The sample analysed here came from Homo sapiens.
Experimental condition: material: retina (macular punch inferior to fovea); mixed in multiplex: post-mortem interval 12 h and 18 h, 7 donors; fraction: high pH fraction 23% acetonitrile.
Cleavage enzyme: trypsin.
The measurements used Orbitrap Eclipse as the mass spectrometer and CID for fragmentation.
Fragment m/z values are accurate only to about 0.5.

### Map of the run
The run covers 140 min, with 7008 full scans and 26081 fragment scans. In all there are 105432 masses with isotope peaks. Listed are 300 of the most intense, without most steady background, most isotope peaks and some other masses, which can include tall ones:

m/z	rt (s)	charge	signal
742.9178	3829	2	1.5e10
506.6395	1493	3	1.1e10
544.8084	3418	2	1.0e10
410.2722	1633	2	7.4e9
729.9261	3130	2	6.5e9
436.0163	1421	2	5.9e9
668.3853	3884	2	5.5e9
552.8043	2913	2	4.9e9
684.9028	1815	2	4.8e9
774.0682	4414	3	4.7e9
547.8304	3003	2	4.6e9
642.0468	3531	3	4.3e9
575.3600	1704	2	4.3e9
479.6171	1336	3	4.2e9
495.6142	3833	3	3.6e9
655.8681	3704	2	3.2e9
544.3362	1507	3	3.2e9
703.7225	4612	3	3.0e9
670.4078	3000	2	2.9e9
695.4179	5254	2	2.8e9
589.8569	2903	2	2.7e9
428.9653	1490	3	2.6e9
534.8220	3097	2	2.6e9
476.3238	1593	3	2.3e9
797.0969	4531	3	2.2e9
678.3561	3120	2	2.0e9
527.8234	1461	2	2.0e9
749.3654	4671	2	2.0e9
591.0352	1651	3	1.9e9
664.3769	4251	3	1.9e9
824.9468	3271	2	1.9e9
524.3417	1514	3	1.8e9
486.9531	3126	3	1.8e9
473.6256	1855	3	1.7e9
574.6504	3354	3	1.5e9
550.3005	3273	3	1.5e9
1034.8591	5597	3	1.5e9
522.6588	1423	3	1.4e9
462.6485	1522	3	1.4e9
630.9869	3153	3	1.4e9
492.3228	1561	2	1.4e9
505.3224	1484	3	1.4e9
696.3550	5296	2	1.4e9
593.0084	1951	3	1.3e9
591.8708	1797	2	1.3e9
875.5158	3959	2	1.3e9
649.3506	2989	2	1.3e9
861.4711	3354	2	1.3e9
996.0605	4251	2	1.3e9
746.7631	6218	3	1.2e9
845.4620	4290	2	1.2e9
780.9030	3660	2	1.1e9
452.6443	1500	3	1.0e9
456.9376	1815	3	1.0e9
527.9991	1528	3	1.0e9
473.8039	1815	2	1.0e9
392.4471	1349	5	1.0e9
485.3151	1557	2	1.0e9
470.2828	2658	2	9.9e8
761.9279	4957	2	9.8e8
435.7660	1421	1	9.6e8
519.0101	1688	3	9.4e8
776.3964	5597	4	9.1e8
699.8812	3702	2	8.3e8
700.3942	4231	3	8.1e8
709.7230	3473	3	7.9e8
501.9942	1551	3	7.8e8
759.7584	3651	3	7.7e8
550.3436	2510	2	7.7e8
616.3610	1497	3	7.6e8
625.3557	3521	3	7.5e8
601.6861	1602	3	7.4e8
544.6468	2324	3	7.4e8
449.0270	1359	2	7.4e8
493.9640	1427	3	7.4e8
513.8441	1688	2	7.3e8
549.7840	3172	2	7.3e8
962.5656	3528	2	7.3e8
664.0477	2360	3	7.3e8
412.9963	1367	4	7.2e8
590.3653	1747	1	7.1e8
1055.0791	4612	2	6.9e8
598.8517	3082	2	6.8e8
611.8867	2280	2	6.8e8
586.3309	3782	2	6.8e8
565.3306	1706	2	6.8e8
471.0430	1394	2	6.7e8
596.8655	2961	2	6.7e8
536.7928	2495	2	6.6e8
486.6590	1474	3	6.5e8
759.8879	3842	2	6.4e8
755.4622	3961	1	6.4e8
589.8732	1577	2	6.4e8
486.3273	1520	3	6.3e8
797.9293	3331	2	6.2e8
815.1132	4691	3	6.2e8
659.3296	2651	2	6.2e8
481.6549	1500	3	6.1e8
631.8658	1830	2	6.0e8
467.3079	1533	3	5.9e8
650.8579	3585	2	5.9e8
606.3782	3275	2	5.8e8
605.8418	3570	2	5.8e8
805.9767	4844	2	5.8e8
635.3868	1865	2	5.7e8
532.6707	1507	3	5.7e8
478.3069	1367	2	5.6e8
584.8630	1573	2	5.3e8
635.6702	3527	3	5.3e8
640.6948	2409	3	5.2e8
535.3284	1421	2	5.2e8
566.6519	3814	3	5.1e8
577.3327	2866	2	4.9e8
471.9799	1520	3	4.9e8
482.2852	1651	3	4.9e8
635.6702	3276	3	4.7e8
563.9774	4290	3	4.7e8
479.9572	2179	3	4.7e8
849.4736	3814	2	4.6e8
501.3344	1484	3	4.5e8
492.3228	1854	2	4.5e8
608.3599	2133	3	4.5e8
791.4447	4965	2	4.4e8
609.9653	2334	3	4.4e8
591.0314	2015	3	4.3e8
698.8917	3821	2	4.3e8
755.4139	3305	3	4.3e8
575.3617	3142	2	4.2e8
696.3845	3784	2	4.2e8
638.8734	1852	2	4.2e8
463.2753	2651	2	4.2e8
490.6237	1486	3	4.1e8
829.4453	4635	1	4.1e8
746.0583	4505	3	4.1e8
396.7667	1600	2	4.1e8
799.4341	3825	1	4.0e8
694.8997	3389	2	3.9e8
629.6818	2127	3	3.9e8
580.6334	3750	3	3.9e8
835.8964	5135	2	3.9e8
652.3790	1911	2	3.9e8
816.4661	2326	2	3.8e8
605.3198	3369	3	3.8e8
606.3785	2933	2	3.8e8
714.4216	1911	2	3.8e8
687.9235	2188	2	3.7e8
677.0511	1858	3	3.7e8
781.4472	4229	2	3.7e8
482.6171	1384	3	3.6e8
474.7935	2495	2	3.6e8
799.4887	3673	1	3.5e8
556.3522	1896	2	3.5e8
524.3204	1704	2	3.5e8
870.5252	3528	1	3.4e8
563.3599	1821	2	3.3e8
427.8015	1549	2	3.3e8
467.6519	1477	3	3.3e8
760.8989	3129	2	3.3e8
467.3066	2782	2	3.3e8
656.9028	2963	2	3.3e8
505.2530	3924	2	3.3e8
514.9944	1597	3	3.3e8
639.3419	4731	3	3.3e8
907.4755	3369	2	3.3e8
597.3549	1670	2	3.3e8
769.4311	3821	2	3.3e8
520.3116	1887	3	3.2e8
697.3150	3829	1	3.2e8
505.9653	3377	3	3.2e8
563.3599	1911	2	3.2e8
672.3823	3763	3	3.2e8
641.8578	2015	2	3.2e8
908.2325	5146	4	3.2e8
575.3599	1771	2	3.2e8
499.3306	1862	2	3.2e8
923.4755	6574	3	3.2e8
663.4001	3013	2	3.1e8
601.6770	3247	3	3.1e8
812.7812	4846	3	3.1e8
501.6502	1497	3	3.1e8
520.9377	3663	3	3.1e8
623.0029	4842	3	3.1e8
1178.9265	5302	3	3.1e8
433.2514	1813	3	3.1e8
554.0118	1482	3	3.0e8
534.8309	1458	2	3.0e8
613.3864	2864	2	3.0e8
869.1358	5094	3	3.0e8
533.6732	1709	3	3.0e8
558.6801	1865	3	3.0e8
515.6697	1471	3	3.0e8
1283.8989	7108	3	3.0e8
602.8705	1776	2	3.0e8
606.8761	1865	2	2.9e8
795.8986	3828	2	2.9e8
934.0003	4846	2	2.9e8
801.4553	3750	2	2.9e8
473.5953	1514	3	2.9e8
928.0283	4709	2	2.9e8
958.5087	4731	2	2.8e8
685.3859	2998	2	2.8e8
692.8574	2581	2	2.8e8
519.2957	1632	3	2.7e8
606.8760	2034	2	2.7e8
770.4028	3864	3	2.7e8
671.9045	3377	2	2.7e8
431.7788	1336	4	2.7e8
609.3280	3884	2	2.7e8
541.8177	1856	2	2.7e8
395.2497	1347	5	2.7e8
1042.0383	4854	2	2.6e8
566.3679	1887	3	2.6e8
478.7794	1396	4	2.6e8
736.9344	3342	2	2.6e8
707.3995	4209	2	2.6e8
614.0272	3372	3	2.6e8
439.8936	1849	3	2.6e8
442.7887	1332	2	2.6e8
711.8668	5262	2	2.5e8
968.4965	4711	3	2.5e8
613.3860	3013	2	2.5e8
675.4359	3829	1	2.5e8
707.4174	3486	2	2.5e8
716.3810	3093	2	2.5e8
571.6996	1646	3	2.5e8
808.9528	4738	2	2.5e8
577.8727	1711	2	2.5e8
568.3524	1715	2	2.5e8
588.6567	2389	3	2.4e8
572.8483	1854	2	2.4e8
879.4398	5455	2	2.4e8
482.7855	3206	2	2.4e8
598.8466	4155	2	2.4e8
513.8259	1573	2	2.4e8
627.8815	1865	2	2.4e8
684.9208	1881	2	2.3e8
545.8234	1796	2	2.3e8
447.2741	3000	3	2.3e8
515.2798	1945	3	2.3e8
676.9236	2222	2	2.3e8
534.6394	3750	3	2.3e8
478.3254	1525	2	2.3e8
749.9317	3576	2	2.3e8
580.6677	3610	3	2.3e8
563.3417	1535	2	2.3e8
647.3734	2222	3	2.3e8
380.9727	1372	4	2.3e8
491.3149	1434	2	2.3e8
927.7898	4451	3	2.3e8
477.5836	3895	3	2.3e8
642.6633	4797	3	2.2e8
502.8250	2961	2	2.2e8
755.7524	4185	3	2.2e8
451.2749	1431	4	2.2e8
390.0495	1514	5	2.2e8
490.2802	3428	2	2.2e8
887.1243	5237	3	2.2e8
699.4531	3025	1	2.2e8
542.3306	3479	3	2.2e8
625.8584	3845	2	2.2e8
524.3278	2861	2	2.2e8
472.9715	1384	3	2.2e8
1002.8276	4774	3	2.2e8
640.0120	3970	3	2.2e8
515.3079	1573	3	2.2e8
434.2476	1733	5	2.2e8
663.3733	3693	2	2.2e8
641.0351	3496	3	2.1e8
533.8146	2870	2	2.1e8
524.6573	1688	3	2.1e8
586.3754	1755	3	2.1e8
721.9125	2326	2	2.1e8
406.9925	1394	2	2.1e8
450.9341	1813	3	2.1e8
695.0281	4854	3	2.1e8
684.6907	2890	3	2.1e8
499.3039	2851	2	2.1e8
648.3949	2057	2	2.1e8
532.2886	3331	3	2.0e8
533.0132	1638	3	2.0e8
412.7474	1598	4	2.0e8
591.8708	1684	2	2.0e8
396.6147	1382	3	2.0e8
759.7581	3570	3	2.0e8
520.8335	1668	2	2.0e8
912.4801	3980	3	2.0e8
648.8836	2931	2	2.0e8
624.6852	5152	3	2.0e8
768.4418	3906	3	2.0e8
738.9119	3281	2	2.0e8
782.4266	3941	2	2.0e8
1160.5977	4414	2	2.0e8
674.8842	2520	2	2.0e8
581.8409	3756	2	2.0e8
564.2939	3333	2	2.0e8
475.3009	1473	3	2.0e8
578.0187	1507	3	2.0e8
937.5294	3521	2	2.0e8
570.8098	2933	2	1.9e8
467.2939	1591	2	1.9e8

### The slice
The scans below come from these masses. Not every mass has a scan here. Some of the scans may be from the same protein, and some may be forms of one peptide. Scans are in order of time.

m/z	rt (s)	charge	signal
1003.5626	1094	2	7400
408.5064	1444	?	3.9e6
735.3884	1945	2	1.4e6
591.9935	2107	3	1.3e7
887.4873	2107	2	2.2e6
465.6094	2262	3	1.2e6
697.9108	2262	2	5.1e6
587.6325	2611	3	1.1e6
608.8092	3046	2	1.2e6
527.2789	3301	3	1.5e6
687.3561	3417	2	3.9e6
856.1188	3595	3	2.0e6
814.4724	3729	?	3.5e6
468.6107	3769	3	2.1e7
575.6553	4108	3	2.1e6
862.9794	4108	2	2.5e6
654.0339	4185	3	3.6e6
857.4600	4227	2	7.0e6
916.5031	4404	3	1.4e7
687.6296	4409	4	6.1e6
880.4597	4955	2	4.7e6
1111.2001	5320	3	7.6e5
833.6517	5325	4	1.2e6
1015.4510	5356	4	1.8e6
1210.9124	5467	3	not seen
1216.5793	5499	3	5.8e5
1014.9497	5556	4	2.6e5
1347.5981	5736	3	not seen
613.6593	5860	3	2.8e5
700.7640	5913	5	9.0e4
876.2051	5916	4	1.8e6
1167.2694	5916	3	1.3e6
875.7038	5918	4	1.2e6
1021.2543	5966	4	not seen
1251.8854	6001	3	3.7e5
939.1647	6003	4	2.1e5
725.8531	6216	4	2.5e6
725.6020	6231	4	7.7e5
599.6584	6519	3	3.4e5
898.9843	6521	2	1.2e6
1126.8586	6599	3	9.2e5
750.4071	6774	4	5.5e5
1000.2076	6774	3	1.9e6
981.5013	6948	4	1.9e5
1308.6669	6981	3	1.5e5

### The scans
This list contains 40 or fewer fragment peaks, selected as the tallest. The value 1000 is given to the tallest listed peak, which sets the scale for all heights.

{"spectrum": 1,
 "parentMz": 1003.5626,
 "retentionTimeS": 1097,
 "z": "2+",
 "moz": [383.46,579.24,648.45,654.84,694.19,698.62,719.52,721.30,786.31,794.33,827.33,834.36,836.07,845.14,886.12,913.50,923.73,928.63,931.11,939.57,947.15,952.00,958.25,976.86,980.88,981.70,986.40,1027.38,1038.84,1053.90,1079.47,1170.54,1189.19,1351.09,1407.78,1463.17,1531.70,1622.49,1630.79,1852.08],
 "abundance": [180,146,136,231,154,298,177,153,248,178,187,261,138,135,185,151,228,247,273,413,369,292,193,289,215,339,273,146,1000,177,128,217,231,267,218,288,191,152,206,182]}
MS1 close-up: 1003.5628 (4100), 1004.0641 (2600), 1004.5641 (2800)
Possible peptides: unidentified

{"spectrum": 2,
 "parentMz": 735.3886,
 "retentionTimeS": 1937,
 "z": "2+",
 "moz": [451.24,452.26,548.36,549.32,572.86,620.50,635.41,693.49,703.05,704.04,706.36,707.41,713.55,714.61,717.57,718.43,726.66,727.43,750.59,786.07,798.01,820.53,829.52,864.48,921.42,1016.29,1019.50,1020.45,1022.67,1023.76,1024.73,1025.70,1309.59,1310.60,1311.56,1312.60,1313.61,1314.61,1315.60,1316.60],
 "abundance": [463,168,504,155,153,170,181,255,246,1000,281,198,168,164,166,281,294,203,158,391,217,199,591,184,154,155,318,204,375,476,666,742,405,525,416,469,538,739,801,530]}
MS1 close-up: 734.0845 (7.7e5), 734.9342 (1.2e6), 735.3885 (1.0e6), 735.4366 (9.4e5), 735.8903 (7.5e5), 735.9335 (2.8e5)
Possible peptides:
#1 (tmtpro)-NMGVGVSSTASR, 0.60
Ions assigned: b4 706.36; prec-18^2 726.66; a7 921.42

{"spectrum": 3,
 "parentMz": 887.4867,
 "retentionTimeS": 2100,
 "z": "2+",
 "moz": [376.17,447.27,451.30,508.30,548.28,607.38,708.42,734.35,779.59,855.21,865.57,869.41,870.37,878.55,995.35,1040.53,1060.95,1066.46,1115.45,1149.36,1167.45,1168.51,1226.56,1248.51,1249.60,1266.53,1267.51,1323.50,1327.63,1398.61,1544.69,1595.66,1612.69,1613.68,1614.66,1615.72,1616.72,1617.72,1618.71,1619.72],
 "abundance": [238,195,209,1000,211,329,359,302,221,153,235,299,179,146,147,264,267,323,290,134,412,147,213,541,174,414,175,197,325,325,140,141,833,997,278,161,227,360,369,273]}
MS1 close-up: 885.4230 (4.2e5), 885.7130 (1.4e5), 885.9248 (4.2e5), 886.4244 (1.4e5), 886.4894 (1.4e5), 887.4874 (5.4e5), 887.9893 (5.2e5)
Possible peptides:
#1 (tmtpro)-AATGEC(cam)TATVGK(tmtpro), 0.99
Ions assigned: b1 376.17; b2 447.27; y1 451.30; y2 508.30; b3 548.28; y3 607.38; y4 708.42; b5 734.35; y5 779.59; prec-18^2 878.55; b7 995.35; y7 1040.53; b8 1066.46; b9 1167.45; b9 isotope 1168.51; y9 1226.56; b10-18 1248.51; b10-18 isotope 1249.60; b10 1266.53; b10 isotope 1267.51; b11 1323.50; y10 1327.63; y11 1398.61

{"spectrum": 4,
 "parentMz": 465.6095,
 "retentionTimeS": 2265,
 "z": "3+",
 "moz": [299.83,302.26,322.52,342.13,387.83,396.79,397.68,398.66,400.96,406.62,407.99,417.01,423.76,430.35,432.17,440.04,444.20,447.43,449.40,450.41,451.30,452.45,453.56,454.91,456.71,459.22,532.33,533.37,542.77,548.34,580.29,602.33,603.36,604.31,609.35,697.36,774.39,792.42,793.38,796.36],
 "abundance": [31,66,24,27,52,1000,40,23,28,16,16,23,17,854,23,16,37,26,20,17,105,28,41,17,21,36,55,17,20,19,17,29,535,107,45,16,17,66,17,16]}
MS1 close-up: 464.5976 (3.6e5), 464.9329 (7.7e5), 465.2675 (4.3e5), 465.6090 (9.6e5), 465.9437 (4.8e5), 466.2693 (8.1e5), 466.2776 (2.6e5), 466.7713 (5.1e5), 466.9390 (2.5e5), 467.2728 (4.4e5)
Possible peptides:
#1 (tmtpro)-NLAPDEK(tmtpro), 0.95
Ions assigned: y4^2 396.79; y5^2 432.17; y1 451.30; y1 isotope 452.45; b2 532.33; b2 isotope 533.37; b3 603.36; b3 isotope 604.31; y4 792.42; y4 isotope 793.38

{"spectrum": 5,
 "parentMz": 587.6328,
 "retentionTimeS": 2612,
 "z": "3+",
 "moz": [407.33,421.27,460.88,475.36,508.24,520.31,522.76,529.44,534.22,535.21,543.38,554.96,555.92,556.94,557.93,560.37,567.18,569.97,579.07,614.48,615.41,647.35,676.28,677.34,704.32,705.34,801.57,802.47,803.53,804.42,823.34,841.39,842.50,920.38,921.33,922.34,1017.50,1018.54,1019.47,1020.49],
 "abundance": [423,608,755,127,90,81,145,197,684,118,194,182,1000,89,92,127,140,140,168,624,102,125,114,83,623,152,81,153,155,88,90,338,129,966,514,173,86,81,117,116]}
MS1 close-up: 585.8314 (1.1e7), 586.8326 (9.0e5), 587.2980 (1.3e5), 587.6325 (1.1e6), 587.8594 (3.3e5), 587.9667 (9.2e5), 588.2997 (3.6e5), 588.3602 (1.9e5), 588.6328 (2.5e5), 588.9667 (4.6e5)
Possible peptides:
#1 (tmtpro)-NDLGHPFC(cam)NNLR, 0.99
Ions assigned: b5^2 421.27; y7^2 460.88; y8^2 529.44; b2 534.22; b2 isotope 535.21; b7^2 543.38; y9^2 557.93; y10^2 614.48; b3 647.35; y5 676.28; b4 704.32; b4 isotope 705.34; y6 823.34; b5 841.39; b5 isotope 842.50; y7 920.38; y7 isotope 921.33

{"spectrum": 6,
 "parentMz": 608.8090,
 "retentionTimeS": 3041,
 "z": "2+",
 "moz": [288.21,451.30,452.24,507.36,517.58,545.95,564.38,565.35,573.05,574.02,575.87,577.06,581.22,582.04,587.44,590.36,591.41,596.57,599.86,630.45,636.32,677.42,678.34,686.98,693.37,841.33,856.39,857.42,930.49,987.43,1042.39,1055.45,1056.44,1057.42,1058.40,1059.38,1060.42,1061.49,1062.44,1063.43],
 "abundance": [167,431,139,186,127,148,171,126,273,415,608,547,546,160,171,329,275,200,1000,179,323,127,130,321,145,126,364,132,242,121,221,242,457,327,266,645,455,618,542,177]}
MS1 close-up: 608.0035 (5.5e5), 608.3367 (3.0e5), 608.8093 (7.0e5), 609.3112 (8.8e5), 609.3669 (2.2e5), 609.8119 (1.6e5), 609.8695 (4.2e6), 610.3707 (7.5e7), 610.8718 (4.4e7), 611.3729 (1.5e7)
Possible peptides:
#1 (tmtpro)-AMEGYWR, 0.99
Ions assigned: b2 507.36; y4 581.22; y4 isotope 582.04; prec-18^2 599.86; b3 636.32; b4 693.37; y6 841.33; b5 856.39; b5 isotope 857.42; b6 1042.39

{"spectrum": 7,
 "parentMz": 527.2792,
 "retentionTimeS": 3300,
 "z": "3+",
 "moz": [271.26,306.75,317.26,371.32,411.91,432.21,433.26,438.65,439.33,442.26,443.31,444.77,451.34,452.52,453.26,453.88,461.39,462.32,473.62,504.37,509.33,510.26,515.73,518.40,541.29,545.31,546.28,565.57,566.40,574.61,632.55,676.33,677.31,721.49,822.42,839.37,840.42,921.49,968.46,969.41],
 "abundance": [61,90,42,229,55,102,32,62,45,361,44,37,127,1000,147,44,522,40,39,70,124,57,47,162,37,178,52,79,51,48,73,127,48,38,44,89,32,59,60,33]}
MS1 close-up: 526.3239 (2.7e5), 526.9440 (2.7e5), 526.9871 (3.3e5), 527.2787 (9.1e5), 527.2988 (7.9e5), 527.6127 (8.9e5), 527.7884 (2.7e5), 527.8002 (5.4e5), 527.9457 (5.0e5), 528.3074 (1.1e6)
Possible peptides:
#1 (tmtpro)-HVAEYMLDAAR, 0.99
Ions assigned: b2^2 271.26; b3^2 306.75; y3 317.26; b4^2 371.32; y4 432.21; y4 isotope 433.26; b1 442.26; b1 isotope 443.31; b5^2 452.52; b6-18^2 509.33; b6^2 518.40; b2 541.29; y5 545.31; y5 isotope 546.28; b8^2 632.55; y6 676.33; y6 isotope 677.31; y7-17 822.42; y7 839.37; y7 isotope 840.42; y8 968.46; y8 isotope 969.41

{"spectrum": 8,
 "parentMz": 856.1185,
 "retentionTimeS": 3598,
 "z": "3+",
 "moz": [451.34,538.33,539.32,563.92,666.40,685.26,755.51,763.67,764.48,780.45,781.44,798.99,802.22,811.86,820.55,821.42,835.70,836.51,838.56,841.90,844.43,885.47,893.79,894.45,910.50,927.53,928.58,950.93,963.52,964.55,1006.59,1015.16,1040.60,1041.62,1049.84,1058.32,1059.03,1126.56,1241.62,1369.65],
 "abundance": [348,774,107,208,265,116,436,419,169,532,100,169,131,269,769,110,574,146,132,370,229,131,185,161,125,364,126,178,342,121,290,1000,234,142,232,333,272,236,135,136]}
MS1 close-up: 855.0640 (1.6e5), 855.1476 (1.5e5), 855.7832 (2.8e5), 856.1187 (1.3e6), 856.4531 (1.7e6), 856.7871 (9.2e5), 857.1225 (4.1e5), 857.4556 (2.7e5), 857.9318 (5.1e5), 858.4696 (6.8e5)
Possible peptides:
#1 (tmtpro)-TSNEVQYDQR(cit)LFNQSK(tmtpro), 0.90
Ions assigned: y1 451.34; y2 538.33; y2 isotope 539.32; b7^2 563.92; y3 666.40; b9^2 685.26; b10^2 763.67; y4 780.45; y4 isotope 781.44; y10^2 802.22; b11-17^2 or b11-18^2 811.86; b11^2 820.55; b12^2 893.79; y5-17 910.50; y5 927.53; y5 isotope 928.58; b13^2 950.93; b6 963.52; b6 isotope 964.55; b14^2 1015.16; y6 1040.60; y6 isotope 1041.62; b15^2 1058.32; b7 1126.56; b8 1241.62; b9 1369.65

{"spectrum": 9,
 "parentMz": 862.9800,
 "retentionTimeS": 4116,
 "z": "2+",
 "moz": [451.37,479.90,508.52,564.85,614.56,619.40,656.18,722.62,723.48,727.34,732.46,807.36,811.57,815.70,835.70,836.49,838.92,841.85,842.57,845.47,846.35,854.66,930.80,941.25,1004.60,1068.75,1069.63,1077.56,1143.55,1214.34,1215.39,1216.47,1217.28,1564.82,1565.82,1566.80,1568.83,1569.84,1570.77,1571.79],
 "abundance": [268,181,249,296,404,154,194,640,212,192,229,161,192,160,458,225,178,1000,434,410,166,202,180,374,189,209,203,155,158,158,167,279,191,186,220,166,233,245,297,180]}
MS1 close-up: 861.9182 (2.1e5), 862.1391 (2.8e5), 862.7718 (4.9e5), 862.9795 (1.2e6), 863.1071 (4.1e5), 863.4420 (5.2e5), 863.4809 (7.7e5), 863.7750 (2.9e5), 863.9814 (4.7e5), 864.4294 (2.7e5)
Possible peptides:
#1 (tmtpro)-TELYQELGLQAR, 0.90
Ions assigned: b4 811.57; b6 1068.75; y9 1077.56

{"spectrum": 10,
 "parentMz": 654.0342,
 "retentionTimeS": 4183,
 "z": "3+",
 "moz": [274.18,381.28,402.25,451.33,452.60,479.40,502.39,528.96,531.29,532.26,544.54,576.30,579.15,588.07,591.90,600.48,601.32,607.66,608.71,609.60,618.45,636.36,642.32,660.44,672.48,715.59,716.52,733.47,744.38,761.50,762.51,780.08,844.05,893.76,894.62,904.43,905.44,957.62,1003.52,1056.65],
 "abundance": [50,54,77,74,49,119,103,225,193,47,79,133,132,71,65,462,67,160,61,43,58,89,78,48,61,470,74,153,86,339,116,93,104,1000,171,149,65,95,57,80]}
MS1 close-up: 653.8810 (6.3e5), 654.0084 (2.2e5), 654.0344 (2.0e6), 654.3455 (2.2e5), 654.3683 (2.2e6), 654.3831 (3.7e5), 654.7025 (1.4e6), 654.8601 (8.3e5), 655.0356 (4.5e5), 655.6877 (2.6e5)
Possible peptides:
#1 (tmtpro)-LEITPVVC(cam)NVEQVR, 0.99
Ions assigned: y2 274.18; b4^2 381.28; y3 402.25; y7^2 452.60; b6^2 479.40; y8^2 502.39; b7^2 528.96; y4 531.29; y4 isotope 532.26; y10^2 600.48; b3 660.44; b10^2 715.59; a4 733.47; y6 744.38; b4 761.50; b4 isotope 762.51; b11^2 780.08; b12^2 844.05; b13^2 893.76; y7 904.43; y7 isotope 905.44; b6 957.62; y8 1003.52; b7 1056.65

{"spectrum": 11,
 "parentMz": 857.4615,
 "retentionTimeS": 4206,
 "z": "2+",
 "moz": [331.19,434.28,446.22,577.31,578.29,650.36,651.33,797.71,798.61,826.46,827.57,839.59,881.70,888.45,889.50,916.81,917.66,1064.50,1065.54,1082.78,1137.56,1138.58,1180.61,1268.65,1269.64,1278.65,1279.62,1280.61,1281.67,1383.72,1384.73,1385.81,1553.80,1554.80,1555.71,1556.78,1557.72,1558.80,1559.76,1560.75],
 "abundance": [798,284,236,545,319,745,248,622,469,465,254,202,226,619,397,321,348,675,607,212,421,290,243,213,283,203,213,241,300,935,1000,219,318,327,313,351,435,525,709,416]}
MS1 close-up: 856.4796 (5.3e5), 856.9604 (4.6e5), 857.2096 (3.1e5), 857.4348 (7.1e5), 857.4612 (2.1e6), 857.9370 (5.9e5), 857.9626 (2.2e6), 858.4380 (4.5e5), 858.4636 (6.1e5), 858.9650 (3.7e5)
Possible peptides:
#1 (tmtpro)-EFSGYPGLLN(deam)GVR, 0.75
Ions assigned: y3 331.19; b1 434.28; y4 446.22; b3-18 650.36; b3-18 isotope 651.33; y8 826.46; y8 isotope 827.57; b5 888.45; b5 isotope 889.50; b8-18 1137.56; b8-18 isotope 1138.58; b9 1268.65; y12 1280.61; b10 1383.72; b10 isotope 1384.73

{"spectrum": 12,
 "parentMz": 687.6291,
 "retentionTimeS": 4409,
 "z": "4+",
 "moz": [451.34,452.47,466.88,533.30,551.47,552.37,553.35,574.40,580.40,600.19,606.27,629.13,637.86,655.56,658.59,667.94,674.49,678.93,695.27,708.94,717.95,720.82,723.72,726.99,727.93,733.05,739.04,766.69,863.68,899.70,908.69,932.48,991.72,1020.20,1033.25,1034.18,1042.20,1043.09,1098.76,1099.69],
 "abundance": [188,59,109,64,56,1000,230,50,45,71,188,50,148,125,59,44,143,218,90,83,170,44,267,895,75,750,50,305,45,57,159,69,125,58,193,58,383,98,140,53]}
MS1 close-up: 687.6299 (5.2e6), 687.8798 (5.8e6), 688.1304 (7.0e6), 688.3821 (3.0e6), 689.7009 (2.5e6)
Possible peptides:
#1 (tmtpro)-DIPTNSPELEETLTHTITK(tmtpro), 0.99
Ions assigned: y1 451.34; b6^2 466.88; b2 533.30; y2 552.37; y2 isotope 553.35; y13^3 606.27; y9^2 674.49; y4 766.69; b13-18^2 863.68; y13-18^2 899.70; y13^2 908.69; b6 932.48; b15^2 991.72; b16-18^2 1033.25; b16^2 1042.20; b17^2 1098.76

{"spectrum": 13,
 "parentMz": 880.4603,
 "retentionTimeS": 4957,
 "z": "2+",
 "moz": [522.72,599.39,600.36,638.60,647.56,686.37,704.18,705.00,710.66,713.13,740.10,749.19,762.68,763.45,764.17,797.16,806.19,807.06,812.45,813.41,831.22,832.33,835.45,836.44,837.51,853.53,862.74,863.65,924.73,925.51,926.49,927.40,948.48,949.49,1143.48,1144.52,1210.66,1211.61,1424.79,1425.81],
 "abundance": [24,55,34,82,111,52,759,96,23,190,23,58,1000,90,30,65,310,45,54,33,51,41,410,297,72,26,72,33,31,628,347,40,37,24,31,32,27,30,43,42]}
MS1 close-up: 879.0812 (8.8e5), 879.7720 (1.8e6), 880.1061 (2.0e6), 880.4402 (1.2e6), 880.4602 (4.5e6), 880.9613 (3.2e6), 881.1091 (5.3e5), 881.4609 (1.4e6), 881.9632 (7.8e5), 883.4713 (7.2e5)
Possible peptides:
#1 (tmtpro)-SAYDALPSTTIVSM, 0.85
Ions assigned: b5 812.45; b5 isotope 813.41; y8 835.45; b6 925.51; b6 isotope 926.49; y9 948.48; y9 isotope 949.49; b9 1210.66; b11 1424.79; b11 isotope 1425.81

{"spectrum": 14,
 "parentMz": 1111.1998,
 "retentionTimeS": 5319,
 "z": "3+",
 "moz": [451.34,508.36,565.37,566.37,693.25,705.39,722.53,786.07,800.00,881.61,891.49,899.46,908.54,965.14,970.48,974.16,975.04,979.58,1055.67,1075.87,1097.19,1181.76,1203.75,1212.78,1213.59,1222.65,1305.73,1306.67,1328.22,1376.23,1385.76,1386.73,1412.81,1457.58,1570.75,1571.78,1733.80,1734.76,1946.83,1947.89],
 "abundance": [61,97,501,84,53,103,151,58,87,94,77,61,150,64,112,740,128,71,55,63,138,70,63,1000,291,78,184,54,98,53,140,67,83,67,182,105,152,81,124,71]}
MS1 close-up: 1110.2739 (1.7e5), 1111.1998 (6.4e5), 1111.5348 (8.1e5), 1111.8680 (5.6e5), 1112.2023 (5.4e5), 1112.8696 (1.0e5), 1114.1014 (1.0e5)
Possible peptides:
#1 (tmtpro)-GMDSGFAGGEDEIYNVYDQAWR(cit)GGK(tmtpro), 0.90
Ions assigned: y1 451.34; y2 508.36; y3 565.37; y3 isotope 566.37; y9^2 693.25; y4-17 705.39; y4 722.53; b13^2 786.07; y11^2 800.00; y12^2 881.61; y5-17 891.49; b6 899.46; y5 908.54; b16-18^2 965.14; b7 970.48; b16^2 974.16; y6 979.58; b17^2 1055.67; y18^2 1181.76; b20-18^2 1203.75; b20^2 1212.78; y8 1222.65; b21^2 1305.73; y9 1385.76; y9 isotope 1386.73; b23^2 1412.81; b12 1457.58; b13 1570.75; b13 isotope 1571.78; b14 1733.80; b14 isotope 1734.76; b16 1946.83; b16 isotope 1947.89

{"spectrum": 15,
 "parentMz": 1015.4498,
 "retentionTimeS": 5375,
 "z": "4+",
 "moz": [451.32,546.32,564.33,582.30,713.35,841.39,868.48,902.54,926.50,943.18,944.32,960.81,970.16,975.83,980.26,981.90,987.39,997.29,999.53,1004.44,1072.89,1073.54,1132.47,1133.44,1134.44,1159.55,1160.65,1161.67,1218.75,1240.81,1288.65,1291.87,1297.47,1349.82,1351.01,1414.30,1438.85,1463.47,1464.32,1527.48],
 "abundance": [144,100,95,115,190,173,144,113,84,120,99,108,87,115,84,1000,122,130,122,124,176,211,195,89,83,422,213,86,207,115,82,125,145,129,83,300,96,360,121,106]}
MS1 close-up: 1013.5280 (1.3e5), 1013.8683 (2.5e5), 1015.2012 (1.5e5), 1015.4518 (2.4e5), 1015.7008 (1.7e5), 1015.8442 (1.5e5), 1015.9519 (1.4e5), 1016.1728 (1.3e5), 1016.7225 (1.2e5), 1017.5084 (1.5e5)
Possible peptides:
#1 (tmtpro)-LEITNC(cam)FPFPQHTEDDADFDEVQYQMEMM(ox)R as its M+2 isotope, 0.40
#2 (tmtpro)-LEITNC(cam)FPFPQHTEDDADFDEVQYQMEM(ox)MR as its M+2 isotope, 0.30
#3 (tmtpro)-LEITN(deam)C(cam)FPFPQHTEDDADFDEVQYQMEM(ox)MR as its M+1 isotope, 0.10
Ions assigned (best match): y4-18 564.33; y4 582.30; y5 713.35; y6 841.39; y7-17 987.39; y7 1004.44; y8 1132.47; y8 isotope 1133.44; b19^2 1291.87; b22^2 1463.47; b23^2 1527.48

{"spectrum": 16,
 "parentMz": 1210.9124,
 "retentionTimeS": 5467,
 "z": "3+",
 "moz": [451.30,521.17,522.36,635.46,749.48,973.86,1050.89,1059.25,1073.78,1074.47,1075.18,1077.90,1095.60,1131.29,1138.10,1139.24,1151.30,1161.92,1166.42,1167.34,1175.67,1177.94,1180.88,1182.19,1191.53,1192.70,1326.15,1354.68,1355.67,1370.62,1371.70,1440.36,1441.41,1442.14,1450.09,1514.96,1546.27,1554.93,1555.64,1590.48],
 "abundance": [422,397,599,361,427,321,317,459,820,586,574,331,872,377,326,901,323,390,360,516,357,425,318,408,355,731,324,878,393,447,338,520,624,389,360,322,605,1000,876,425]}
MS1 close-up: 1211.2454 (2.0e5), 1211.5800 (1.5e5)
Possible peptides:
#1 (tmtpro)-TLDPDDMVYC(cam)GIYDNALDNDNYNLAK(tmtpro), 0.90
Ions assigned: y1 451.30; y2 522.36; y3 635.46; y4 749.48; y14^2 973.86; y16^2 1059.25; b16^2 or b7-18 1074.47; b17^2 1131.29; y17^2 1139.24; b8 1191.53; b9 1354.68; b9 isotope 1355.67; y9 1370.62; y9 isotope 1371.70; b24-18^2 1546.27; y11 1554.93; b24^2 1555.64

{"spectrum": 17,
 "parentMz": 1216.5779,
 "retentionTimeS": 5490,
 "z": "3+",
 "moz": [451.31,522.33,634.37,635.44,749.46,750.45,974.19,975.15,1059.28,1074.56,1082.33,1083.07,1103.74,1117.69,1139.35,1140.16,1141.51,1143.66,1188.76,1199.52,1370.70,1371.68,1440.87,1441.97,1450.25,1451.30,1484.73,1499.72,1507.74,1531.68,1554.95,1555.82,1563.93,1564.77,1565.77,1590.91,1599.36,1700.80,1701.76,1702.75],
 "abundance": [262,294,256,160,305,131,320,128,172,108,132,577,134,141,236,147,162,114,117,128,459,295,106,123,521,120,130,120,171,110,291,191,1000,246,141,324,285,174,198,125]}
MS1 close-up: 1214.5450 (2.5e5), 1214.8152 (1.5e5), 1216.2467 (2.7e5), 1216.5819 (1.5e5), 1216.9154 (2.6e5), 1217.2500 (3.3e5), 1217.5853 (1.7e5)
Against scan 16, the neutral mass is about 17.00 Da heavier. The peaks in common include that scan's y1, y2, y3, y4 and y14^2. Shifted by that mass, divided by the ion's charge: scan 16's b24^2 to 1563.93.
Possible peptides:
#1 (tmtpro)-TLDPDDM(ox)VYC(cam)GIYDNALDN(deam)DNYNLAK(tmtpro), 0.70
#2 (tmtpro)-TLDP(ox)DDMVYC(cam)GIYDNALDN(deam)DNYNLAK(tmtpro), 0.05
#3 (tmtpro)-TLDPDDM(ox)VYC(cam)GIYDNALDNDN(deam)YNLAK(tmtpro), 0.05
The peaks do not settle the modification site.
Ions assigned (best match): y1 451.31; y2 522.33; b3 634.37; y3 635.44; y4 749.46; y4 isotope 750.45; y14^2 974.19; b16^2 1082.33; b17^2 or y17^2 1139.35; y7 1141.51; b9 1370.70; y9 1371.68; b22^2 1450.25; y10 1484.73; y23^2 1507.74; b24-18^2 1554.95; y11 1555.82; b24^2 1563.93; b25^2 1599.36; b12 1700.80; b12 isotope 1701.76

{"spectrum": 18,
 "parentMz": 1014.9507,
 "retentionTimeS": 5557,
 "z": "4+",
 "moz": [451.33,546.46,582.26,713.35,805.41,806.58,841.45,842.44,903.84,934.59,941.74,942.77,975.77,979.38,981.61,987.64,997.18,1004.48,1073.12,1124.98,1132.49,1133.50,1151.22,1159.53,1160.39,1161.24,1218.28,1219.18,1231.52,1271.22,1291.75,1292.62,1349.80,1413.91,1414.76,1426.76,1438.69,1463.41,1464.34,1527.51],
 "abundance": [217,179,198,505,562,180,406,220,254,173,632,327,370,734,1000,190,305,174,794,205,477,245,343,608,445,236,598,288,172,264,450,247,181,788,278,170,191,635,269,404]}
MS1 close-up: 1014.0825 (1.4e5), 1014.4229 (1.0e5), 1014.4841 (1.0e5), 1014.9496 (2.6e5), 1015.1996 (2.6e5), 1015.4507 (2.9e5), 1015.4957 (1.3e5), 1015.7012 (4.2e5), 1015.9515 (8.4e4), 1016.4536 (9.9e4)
Possible peptides:
#1 (tmtpro)-LEITNC(cam)FPFPQHTEDDADFDEVQYQMEMM(ox)R, 0.45
#2 (tmtpro)-LEITNC(cam)FPFPQHTEDDADFDEVQYQMEM(ox)MR, 0.40
#3 (tmtpro)-LEITNC(cam)FPFPQHTEDDADFDEVQYQM(ox)EMMR, 0.05
The peaks do not settle the modification site.
Ions assigned (best match): y4 582.26; y5 713.35; y6 841.45; y6 isotope 842.44; y7 1004.48; b16^2 1124.98; y8 1132.49; y8 isotope 1133.50; b18^2 1218.28; y9 1231.52; b19^2 1291.75; b21^2 1413.91; b9 1426.76; b22^2 1463.41; b23^2 1527.51

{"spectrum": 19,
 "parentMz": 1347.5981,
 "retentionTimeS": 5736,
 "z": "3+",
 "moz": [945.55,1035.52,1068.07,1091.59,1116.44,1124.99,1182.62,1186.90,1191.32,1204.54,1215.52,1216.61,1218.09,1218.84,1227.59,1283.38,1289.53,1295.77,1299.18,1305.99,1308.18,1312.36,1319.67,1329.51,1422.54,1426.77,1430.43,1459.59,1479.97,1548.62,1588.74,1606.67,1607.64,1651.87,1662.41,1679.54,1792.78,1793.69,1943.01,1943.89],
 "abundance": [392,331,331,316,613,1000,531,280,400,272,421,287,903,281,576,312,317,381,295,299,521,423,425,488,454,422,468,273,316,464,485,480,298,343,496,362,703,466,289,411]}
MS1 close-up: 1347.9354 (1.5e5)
Possible peptides:
#1 (tmtpro)-LEITNC(cam)FPFPQHTEDDADFDEVQYQMEMMR, 0.90
Ions assigned: b13^2 or y15-18^2 945.55; b6 1035.52; y8 1116.44; b16^2 1124.99; b7 1182.62; y19-17^2 or y19-18^2 1186.90; y9 1215.52; y9 isotope 1216.61; b18^2 1218.09; y21-18^2 1299.18; y21^2 1308.18; b9 1426.77; y23^2 1430.43; y11 1459.59; y12 1606.67; y12 isotope 1607.64; b11 1651.87; y14 1792.78; y14 isotope 1793.69

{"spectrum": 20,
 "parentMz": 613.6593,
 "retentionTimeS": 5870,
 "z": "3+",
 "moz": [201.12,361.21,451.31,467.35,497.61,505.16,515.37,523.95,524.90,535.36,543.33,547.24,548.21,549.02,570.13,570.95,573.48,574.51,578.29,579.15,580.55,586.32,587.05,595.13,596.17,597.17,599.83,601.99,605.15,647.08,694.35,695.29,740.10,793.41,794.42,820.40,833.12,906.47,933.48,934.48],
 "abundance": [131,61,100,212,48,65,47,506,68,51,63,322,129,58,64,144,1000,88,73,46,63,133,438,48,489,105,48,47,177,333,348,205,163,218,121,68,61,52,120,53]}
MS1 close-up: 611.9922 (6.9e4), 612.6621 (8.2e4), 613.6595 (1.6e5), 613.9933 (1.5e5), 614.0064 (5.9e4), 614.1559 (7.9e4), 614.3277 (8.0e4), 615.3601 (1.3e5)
Possible peptides:
#1 (tmtpro)-VDDDALLVFWDAR, 0.90
Ions assigned: y3 361.21; b6^2 467.35; b7^2 523.95; y4 547.24; y4 isotope 548.21; b8^2 573.48; b9^2 647.08; y5 694.35; y5 isotope 695.29; b10^2 740.10; y6 793.41; y6 isotope 794.42; b5 820.40; b12^2 833.12; y7 906.47; b6 933.48; b6 isotope 934.48

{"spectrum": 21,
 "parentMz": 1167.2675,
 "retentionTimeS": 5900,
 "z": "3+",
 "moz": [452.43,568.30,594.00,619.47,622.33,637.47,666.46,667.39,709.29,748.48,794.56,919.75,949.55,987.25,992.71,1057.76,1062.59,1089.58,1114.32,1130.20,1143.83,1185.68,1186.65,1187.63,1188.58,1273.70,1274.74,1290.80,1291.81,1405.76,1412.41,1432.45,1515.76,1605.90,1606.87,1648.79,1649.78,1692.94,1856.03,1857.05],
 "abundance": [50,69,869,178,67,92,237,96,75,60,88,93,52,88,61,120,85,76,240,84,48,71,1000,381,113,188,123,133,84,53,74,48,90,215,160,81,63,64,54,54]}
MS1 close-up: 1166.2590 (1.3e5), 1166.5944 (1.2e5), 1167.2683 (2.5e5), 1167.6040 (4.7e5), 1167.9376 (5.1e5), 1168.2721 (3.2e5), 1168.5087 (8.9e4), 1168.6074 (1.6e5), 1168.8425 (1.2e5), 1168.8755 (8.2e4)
Possible peptides:
#1 (tmtpro)-FTLPGEIDIDSISYEELSPPDEEPAK(tmtpro), 0.99
Ions assigned: b1 452.43; y8^2 594.00; y3 619.47; y9^2 637.47; b3 666.46; b3 isotope 667.39; y4 748.48; b14-18^2 919.75; b6 949.55; y6 992.71; b16^2 1057.76; b7 1062.59; y7 1089.58; b17^2 1114.32; y8 1186.65; y8 isotope 1187.63; y9 1273.70; y9 isotope 1274.74; b9 1290.80; b9 isotope 1291.81; b10 1405.76; b23-18^2 1432.45; y11 1515.76; b12 1605.90; b12 isotope 1606.87; b13 1692.94; b14 1856.03; b14 isotope 1857.05

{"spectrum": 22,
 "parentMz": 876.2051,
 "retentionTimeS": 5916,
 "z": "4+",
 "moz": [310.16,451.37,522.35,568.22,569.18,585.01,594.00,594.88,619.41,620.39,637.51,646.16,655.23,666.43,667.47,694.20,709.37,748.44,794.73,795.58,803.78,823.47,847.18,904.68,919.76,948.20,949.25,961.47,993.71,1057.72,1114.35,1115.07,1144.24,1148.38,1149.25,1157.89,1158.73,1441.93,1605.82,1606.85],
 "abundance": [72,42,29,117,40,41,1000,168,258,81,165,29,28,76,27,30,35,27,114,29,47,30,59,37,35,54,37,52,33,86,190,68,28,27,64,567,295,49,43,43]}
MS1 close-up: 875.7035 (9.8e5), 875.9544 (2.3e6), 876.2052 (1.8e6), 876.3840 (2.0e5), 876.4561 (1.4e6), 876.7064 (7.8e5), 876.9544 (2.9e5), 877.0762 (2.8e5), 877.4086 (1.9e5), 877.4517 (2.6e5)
Possible peptides:
#1 (tmtpro)-FTLPGEIDIDSISYEELSPPDEEPAK(tmtpro) as its M+2 isotope, 0.90
Ions assigned: y3^2 310.16; y1 451.37; y2 522.35; y8^2 594.00; y3 619.41; y3 isotope 620.39; y9^2 637.51; b3 666.43; b3 isotope 667.47; y4 748.44; b13^2 847.18; y13^2 904.68; y14^2 948.20; b16^2 1057.72; b17^2 1114.35; b18^2 1157.89; b12 1605.82; b12 isotope 1606.85

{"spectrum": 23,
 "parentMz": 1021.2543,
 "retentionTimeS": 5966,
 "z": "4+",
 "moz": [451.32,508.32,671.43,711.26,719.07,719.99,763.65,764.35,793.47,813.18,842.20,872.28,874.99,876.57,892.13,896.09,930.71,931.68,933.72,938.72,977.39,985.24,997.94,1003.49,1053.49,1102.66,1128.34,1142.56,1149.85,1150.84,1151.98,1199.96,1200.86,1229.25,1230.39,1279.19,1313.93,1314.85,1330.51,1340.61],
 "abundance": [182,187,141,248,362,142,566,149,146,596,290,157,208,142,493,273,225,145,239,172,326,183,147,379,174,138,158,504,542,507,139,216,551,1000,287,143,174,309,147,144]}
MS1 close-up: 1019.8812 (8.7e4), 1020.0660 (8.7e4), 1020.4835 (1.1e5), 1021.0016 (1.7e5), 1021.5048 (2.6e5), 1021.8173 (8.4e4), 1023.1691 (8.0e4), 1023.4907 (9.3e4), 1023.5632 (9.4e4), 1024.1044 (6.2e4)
Possible peptides:
#1 (tmtpro)-M(ox)NDDGTVQSSVAVGTPDYISPEILQAMEDGMGK(tmtpro) as its M+2 isotope, 0.85
Ions assigned: y1 451.32; y2 508.32; y5-18 793.47; b15^2 892.13; b17^2 997.94; b7 1053.49; y8 1142.56; y18^2 1149.85; y19^2 1199.96; y22^2 1313.93

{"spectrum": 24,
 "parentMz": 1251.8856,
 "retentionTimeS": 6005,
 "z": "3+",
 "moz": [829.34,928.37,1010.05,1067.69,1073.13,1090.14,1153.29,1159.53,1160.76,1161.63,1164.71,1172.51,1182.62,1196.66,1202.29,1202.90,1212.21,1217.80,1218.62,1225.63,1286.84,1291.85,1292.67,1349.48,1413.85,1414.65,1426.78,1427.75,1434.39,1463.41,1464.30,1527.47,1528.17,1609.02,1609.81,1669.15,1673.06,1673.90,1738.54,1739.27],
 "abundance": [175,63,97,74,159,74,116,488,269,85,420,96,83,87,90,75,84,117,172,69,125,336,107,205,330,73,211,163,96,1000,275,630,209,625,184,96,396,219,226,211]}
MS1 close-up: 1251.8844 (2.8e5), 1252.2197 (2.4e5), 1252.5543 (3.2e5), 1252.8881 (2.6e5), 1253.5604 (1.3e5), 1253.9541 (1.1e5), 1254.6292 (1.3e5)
Relative to scan 19, the neutral mass is about 287.14 Da lighter. Recurring here: that scan's b7 and b9. Moved by the same mass, divided by the ion's charge: that scan's y8 to 829.34 (y6 here), y9 to 928.37 (y7 here), y11 to 1172.51 (y9 here), y21^2 to 1164.71 (y19^2 here), y23^2 to 1286.84 (y21^2 here).
Possible peptides:
#1 (tmtpro)-LEITNC(cam)FPFPQHTEDDADFDEVQYQMEM, 0.99
Ions assigned: y6 829.34; y7 928.37; b14^2 1010.05; b15^2 1067.69; y19^2 1164.71; y9 1172.51; b7 1182.62; y21^2 1286.84; b19^2 1291.85; b20^2 1349.48; b21^2 1413.85; b9 1426.78; b9 isotope 1427.75; y11 1434.39; b22^2 1463.41; b23^2 1527.47; b24^2 1609.02; y27^2 1669.15; b25^2 1673.06; b26^2 1738.54

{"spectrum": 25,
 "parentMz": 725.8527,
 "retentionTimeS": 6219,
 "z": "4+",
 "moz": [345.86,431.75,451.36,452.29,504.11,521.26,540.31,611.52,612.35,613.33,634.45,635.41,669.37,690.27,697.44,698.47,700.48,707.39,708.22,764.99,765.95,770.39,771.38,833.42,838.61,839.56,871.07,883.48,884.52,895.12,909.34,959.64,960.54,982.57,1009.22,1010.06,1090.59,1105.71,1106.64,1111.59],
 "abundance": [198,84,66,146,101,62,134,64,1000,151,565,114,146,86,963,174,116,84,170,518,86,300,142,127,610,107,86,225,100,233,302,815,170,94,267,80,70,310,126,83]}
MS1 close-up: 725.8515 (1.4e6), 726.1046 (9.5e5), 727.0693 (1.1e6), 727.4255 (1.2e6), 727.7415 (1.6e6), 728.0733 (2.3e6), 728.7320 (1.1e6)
Possible peptides:
#1 (tmtpro)-NRN(deam)GDENYMEFLEVLTEHLDR as its M+1 isotope, 0.75
#2 (tmtpro)-N(deam)RNGDENYMEFLEVLTEHLDR as its M+1 isotope, 0.05
Ions assigned (best match): b3^2 345.86; b5^2 431.75; y4 540.31; y5 669.37; b3 690.27; b9^2 700.48; b10^2 764.99; y6 770.39; y6 isotope 771.38; b18^3 833.42; b11^2 838.61; b19^3 871.07; y7 883.48; y7 isotope 884.52; b12^2 895.12; b20^3 909.34; b13^2 959.64; y8 982.57; b14^2 1009.22; y18^2 1105.71; y9 1111.59

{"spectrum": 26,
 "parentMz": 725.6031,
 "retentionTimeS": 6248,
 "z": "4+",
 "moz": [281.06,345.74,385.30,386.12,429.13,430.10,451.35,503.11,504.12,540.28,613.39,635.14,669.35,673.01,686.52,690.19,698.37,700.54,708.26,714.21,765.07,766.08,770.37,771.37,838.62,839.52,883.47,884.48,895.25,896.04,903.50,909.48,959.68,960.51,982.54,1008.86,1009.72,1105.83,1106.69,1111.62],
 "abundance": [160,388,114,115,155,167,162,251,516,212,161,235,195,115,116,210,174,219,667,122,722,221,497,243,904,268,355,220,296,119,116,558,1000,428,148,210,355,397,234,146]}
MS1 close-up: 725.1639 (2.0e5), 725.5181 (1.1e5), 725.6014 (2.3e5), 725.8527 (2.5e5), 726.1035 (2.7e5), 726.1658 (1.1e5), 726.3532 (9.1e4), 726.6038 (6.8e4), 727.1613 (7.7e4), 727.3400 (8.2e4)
Possible peptides:
#1 (tmtpro)-NRN(deam)GDENYMEFLEVLTEHLDR, 0.85
#2 (tmtpro)-N(deam)RNGDENYMEFLEVLTEHLDR, 0.05
The peaks do not settle the modification site.
Ions assigned (best match): b3^2 345.74; y3-18 385.30; y3-17 or y6^2 386.12; y4 540.28; b8^2 635.14; y5 669.35; y11^2 686.52; b9^2 700.54; b10^2 765.07; y6 770.37; y6 isotope 771.37; b11^2 838.62; y7 883.47; y7 isotope 884.48; b12^2 895.25; b20^3 909.48; b13^2 959.68; y8 982.54; b14^2 1008.86; y18^2 1105.83; y9 1111.62

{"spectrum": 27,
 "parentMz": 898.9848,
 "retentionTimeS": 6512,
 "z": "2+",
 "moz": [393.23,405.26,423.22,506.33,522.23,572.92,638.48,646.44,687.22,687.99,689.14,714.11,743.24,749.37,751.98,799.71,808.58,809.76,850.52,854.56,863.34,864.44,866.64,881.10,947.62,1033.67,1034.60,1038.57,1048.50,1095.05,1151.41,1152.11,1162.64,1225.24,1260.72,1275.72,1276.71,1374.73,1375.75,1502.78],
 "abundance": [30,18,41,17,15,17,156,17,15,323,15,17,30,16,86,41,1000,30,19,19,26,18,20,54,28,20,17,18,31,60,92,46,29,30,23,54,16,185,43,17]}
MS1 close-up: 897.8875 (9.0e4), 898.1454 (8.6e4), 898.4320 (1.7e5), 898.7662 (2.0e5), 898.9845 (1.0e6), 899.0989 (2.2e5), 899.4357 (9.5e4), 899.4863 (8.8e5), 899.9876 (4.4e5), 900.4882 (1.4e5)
Possible peptides:
#1 (tmtpro)-DLIDDATNLVQLY, 0.99
Ions assigned: y3 423.22; b4-18 743.24; b6 947.62; b7 1048.50; y10 1151.41; b8 1162.64; b9 1275.72; b9 isotope 1276.71; b10 1374.73; b10 isotope 1375.75; b11 1502.78

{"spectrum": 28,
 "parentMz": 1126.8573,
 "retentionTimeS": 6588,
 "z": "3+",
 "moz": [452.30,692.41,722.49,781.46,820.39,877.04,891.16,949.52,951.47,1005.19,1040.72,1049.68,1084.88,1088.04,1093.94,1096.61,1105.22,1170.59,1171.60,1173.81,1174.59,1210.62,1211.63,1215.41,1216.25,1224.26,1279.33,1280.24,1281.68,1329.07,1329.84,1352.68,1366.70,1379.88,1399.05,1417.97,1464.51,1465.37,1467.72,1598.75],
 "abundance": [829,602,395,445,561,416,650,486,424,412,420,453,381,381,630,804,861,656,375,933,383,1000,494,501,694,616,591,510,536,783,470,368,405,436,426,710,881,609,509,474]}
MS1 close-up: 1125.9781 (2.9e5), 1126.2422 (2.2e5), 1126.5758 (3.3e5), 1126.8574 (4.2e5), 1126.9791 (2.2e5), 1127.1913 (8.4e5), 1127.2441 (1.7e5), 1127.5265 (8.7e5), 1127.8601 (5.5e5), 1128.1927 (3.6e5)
Possible peptides:
#1 (tmtpro)-FTLDC(triox)THPVEDGIMDAANFEQFLQER, 0.85
Ions assigned: b1 452.30; y5 692.41; b4 781.46; y6 820.39; b13^2 891.16; y7 949.52; b16^2 1049.68; b17^2 1084.88; y8 1096.61; y19^2 1105.22; b7 1170.59; b7 isotope 1171.60; y20^2 1173.81; y9 1210.62; y9 isotope 1211.63; y21^2 1224.26; y10 1281.68; y11 1352.68; b9 1366.70; b22^2 1417.97; y25^2 1464.51; y12 1467.72; y13 1598.75

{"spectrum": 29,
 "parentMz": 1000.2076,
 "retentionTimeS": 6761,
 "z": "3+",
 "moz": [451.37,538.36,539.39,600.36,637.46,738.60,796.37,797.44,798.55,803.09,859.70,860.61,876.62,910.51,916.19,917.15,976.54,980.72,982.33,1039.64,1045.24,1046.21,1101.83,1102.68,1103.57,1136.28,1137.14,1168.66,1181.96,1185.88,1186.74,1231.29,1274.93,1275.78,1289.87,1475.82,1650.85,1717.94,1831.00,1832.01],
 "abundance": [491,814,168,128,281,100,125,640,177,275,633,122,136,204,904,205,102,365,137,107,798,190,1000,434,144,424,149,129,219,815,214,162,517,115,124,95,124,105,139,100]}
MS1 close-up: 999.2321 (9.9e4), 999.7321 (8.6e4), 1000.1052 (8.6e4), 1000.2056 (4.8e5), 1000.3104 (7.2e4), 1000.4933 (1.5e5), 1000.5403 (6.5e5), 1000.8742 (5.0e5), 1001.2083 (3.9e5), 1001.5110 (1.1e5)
Possible peptides:
#1 (tmtpro)-ESILEILDEEELLEELC(cam)VSK(tmtpro), 0.99
Ions assigned: y1 451.37; y2 538.36; y2 isotope 539.39; y3 637.46; b10^2 738.60; y4 797.44; y4 isotope 798.55; b11^2 803.09; b12^2 859.70; b5 876.62; y5 910.51; b13^2 916.19; b14^2 980.72; y6 1039.64; b15^2 1045.24; b16^2 1101.83; y7 1168.66; b17^2 1181.96; b18^2 1231.29; b19^2 1274.93; b10 1475.82; b12 1717.94; b13 1831.00; b13 isotope 1832.01

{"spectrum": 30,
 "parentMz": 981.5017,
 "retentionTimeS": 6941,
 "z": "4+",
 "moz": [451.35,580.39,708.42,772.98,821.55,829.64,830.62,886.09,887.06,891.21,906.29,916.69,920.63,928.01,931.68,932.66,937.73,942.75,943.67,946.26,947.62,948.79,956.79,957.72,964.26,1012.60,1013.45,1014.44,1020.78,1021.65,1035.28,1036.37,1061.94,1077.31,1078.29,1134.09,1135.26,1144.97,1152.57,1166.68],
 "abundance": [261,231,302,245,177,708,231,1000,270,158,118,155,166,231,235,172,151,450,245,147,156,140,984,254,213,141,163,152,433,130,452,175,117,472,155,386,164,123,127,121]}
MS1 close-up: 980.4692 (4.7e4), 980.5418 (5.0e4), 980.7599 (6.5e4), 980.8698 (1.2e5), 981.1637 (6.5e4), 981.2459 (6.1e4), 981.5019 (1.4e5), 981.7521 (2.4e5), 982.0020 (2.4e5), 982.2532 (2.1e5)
Possible peptides:
#1 (tmtpro)-FSC(cam)GASVTGEDEIIIQGDFTDDIIDVIQEK(tmtpro), 0.90
Ions assigned: y1 451.35; y2 580.39; y3 708.42; y4 821.55; b13^2 829.64; b14^2 886.09; y5 920.63; y13^2 928.01; b15^2 942.75; y14^2 956.79; b7 1013.45; y15^2 1020.78; b17^2 1035.28; y16^2 1077.31; y17^2 1134.09

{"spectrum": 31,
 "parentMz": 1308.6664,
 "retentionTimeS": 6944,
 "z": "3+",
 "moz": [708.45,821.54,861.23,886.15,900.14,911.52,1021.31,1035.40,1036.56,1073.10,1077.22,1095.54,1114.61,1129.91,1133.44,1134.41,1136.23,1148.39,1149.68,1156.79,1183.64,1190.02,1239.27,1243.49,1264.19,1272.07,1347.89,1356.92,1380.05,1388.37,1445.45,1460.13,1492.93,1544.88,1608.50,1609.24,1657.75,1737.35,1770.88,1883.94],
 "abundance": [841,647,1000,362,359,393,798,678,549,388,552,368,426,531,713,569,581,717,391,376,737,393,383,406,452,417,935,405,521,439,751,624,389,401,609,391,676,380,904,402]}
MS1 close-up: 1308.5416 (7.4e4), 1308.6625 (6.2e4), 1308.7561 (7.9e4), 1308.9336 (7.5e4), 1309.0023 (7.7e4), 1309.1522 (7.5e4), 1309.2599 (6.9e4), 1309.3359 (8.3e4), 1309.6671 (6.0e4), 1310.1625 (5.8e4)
Possible peptides:
#1 (tmtpro)-FSC(cam)GASVTGEDEIIIQGDFTDDIIDVIQEK(tmtpro) as its M+1 isotope, 0.90
Ions assigned: y3 708.45; y4 821.54; y16^2 1077.22; b8 1114.61; y17^2 1133.44; y18^2 1190.02; b23^2 1388.37; b27^2 1608.50; b13 1657.75; b14 1770.88; b15 1883.94

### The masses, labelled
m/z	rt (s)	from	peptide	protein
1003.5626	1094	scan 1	unassigned	-
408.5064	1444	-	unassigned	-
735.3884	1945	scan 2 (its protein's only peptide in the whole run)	(tmtpro)-NMGVGVSSTASR (uncertain)	SLC22A5, if the peptide is right (rests on one peptide)
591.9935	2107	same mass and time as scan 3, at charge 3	(tmtpro)-AATGEC(cam)TATVGK(tmtpro)	KNG1
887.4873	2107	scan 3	(tmtpro)-AATGEC(cam)TATVGK(tmtpro)	KNG1
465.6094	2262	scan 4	(tmtpro)-NLAPDEK(tmtpro)	LUC7L3
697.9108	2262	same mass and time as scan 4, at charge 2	(tmtpro)-NLAPDEK(tmtpro)	LUC7L3
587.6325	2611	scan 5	(tmtpro)-NDLGHPFC(cam)NNLR	AGL
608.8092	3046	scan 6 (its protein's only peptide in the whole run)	(tmtpro)-AMEGYWR	CYBRD1 (rests on one peptide)
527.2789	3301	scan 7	(tmtpro)-HVAEYMLDAAR	AGL
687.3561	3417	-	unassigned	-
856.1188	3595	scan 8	(tmtpro)-TSNEVQYDQR(cit)LFNQSK(tmtpro)	SNW1
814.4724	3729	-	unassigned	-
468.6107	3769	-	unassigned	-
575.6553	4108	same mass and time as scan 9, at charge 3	(tmtpro)-TELYQELGLQAR	MRS2
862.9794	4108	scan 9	(tmtpro)-TELYQELGLQAR	MRS2
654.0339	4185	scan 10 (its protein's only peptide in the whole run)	(tmtpro)-LEITPVVC(cam)NVEQVR	DACH1 (rests on one peptide)
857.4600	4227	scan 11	(tmtpro)-EFSGYPGLLN(deam)GVR (uncertain)	WDR89, if the peptide is right
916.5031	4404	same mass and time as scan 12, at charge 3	(tmtpro)-DIPTNSPELEETLTHTITK(tmtpro)	KNG1
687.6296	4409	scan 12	(tmtpro)-DIPTNSPELEETLTHTITK(tmtpro)	KNG1
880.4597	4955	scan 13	(tmtpro)-SAYDALPSTTIVSM	AGL
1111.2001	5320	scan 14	(tmtpro)-GMDSGFAGGEDEIYNVYDQAWR(cit)GGK(tmtpro)	SNW1
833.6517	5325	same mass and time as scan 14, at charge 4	(tmtpro)-GMDSGFAGGEDEIYNVYDQAWR(cit)GGK(tmtpro)	SNW1
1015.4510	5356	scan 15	(tmtpro)-LEITNC(cam)FPFPQHTEDDADFDEVQYQMEMM(ox)R as its M+2 isotope (only a guess)	EIF3H, if the peptide is right
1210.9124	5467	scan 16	(tmtpro)-TLDPDDMVYC(cam)GIYDNALDNDNYNLAK(tmtpro)	AGL
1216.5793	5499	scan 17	(tmtpro)-TLDPDDM(ox)VYC(cam)GIYDNALDN(deam)DNYNLAK(tmtpro) (uncertain)	AGL, if the peptide is right
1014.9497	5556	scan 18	(tmtpro)-LEITNC(cam)FPFPQHTEDDADFDEVQYQMEMM(ox)R (site uncertain)	EIF3H
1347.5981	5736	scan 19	(tmtpro)-LEITNC(cam)FPFPQHTEDDADFDEVQYQMEMMR	EIF3H
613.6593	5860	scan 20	(tmtpro)-VDDDALLVFWDAR	WDR89
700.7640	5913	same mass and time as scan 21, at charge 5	(tmtpro)-FTLPGEIDIDSISYEELSPPDEEPAK(tmtpro)	NBAS
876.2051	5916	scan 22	(tmtpro)-FTLPGEIDIDSISYEELSPPDEEPAK(tmtpro) as its M+2 isotope	NBAS
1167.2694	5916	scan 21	(tmtpro)-FTLPGEIDIDSISYEELSPPDEEPAK(tmtpro)	NBAS
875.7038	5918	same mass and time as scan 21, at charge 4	(tmtpro)-FTLPGEIDIDSISYEELSPPDEEPAK(tmtpro)	NBAS
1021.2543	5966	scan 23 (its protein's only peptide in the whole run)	(tmtpro)-M(ox)NDDGTVQSSVAVGTPDYISPEILQAMEDGMGK(tmtpro) as its M+2 isotope	CDC42BPB (rests on one peptide)
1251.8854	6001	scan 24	(tmtpro)-LEITNC(cam)FPFPQHTEDDADFDEVQYQMEM	EIF3H
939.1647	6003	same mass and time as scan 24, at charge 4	(tmtpro)-LEITNC(cam)FPFPQHTEDDADFDEVQYQMEM	EIF3H
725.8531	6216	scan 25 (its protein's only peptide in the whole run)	(tmtpro)-NRN(deam)GDENYMEFLEVLTEHLDR as its M+1 isotope (uncertain)	SLC12A5, if the peptide is right (rests on one peptide)
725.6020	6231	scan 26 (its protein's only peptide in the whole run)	(tmtpro)-NRN(deam)GDENYMEFLEVLTEHLDR (site uncertain)	SLC12A5 (rests on one peptide)
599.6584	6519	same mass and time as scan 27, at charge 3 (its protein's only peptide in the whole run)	(tmtpro)-DLIDDATNLVQLY	MRPS22 (rests on one peptide)
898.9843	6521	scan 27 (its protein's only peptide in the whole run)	(tmtpro)-DLIDDATNLVQLY	MRPS22 (rests on one peptide)
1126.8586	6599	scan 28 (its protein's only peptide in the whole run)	(tmtpro)-FTLDC(triox)THPVEDGIMDAANFEQFLQER	RPL22 (rests on one peptide)
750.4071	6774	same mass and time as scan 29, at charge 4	(tmtpro)-ESILEILDEEELLEELC(cam)VSK(tmtpro)	MRS2
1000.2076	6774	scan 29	(tmtpro)-ESILEILDEEELLEELC(cam)VSK(tmtpro)	MRS2
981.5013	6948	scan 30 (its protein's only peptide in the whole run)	(tmtpro)-FSC(cam)GASVTGEDEIIIQGDFTDDIIDVIQEK(tmtpro)	DENR (rests on one peptide)
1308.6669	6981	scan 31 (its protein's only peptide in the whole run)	(tmtpro)-FSC(cam)GASVTGEDEIIIQGDFTDDIIDVIQEK(tmtpro) as its M+1 isotope	DENR (rests on one peptide)

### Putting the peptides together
- Scans 3 and 12: 2 peptides of Kininogen-1 (KNG1, P01042). These scans cover residues 102-113 and 270-288 of its 644 residues.
- Scans 5, 7, 13 and 16: 4 peptides of Glycogen debranching enzyme (AGL, P35573). These scans cover residues 534-544, 636-649, 950-961 and 1416-1441 of its 1532 residues. Scan 17 may belong here too.
- Scans 8 and 14: 2 peptides of SNW domain-containing protein 1 (SNW1, Q13573). These scans cover residues 401-441 of its 536 residues.
- Scans 9 and 29: 2 peptides of Magnesium transporter MRS2 homolog, mitochondrial (MRS2, Q9HD23). These scans cover residues 105-116 and 253-272 of its 443 residues.
- Scans 18, 19 and 24: 2 peptides of Eukaryotic translation initiation factor 3 subunit H (EIF3H, O15372). These scans cover residues 76-105 of its 352 residues. Scan 15 may belong here too.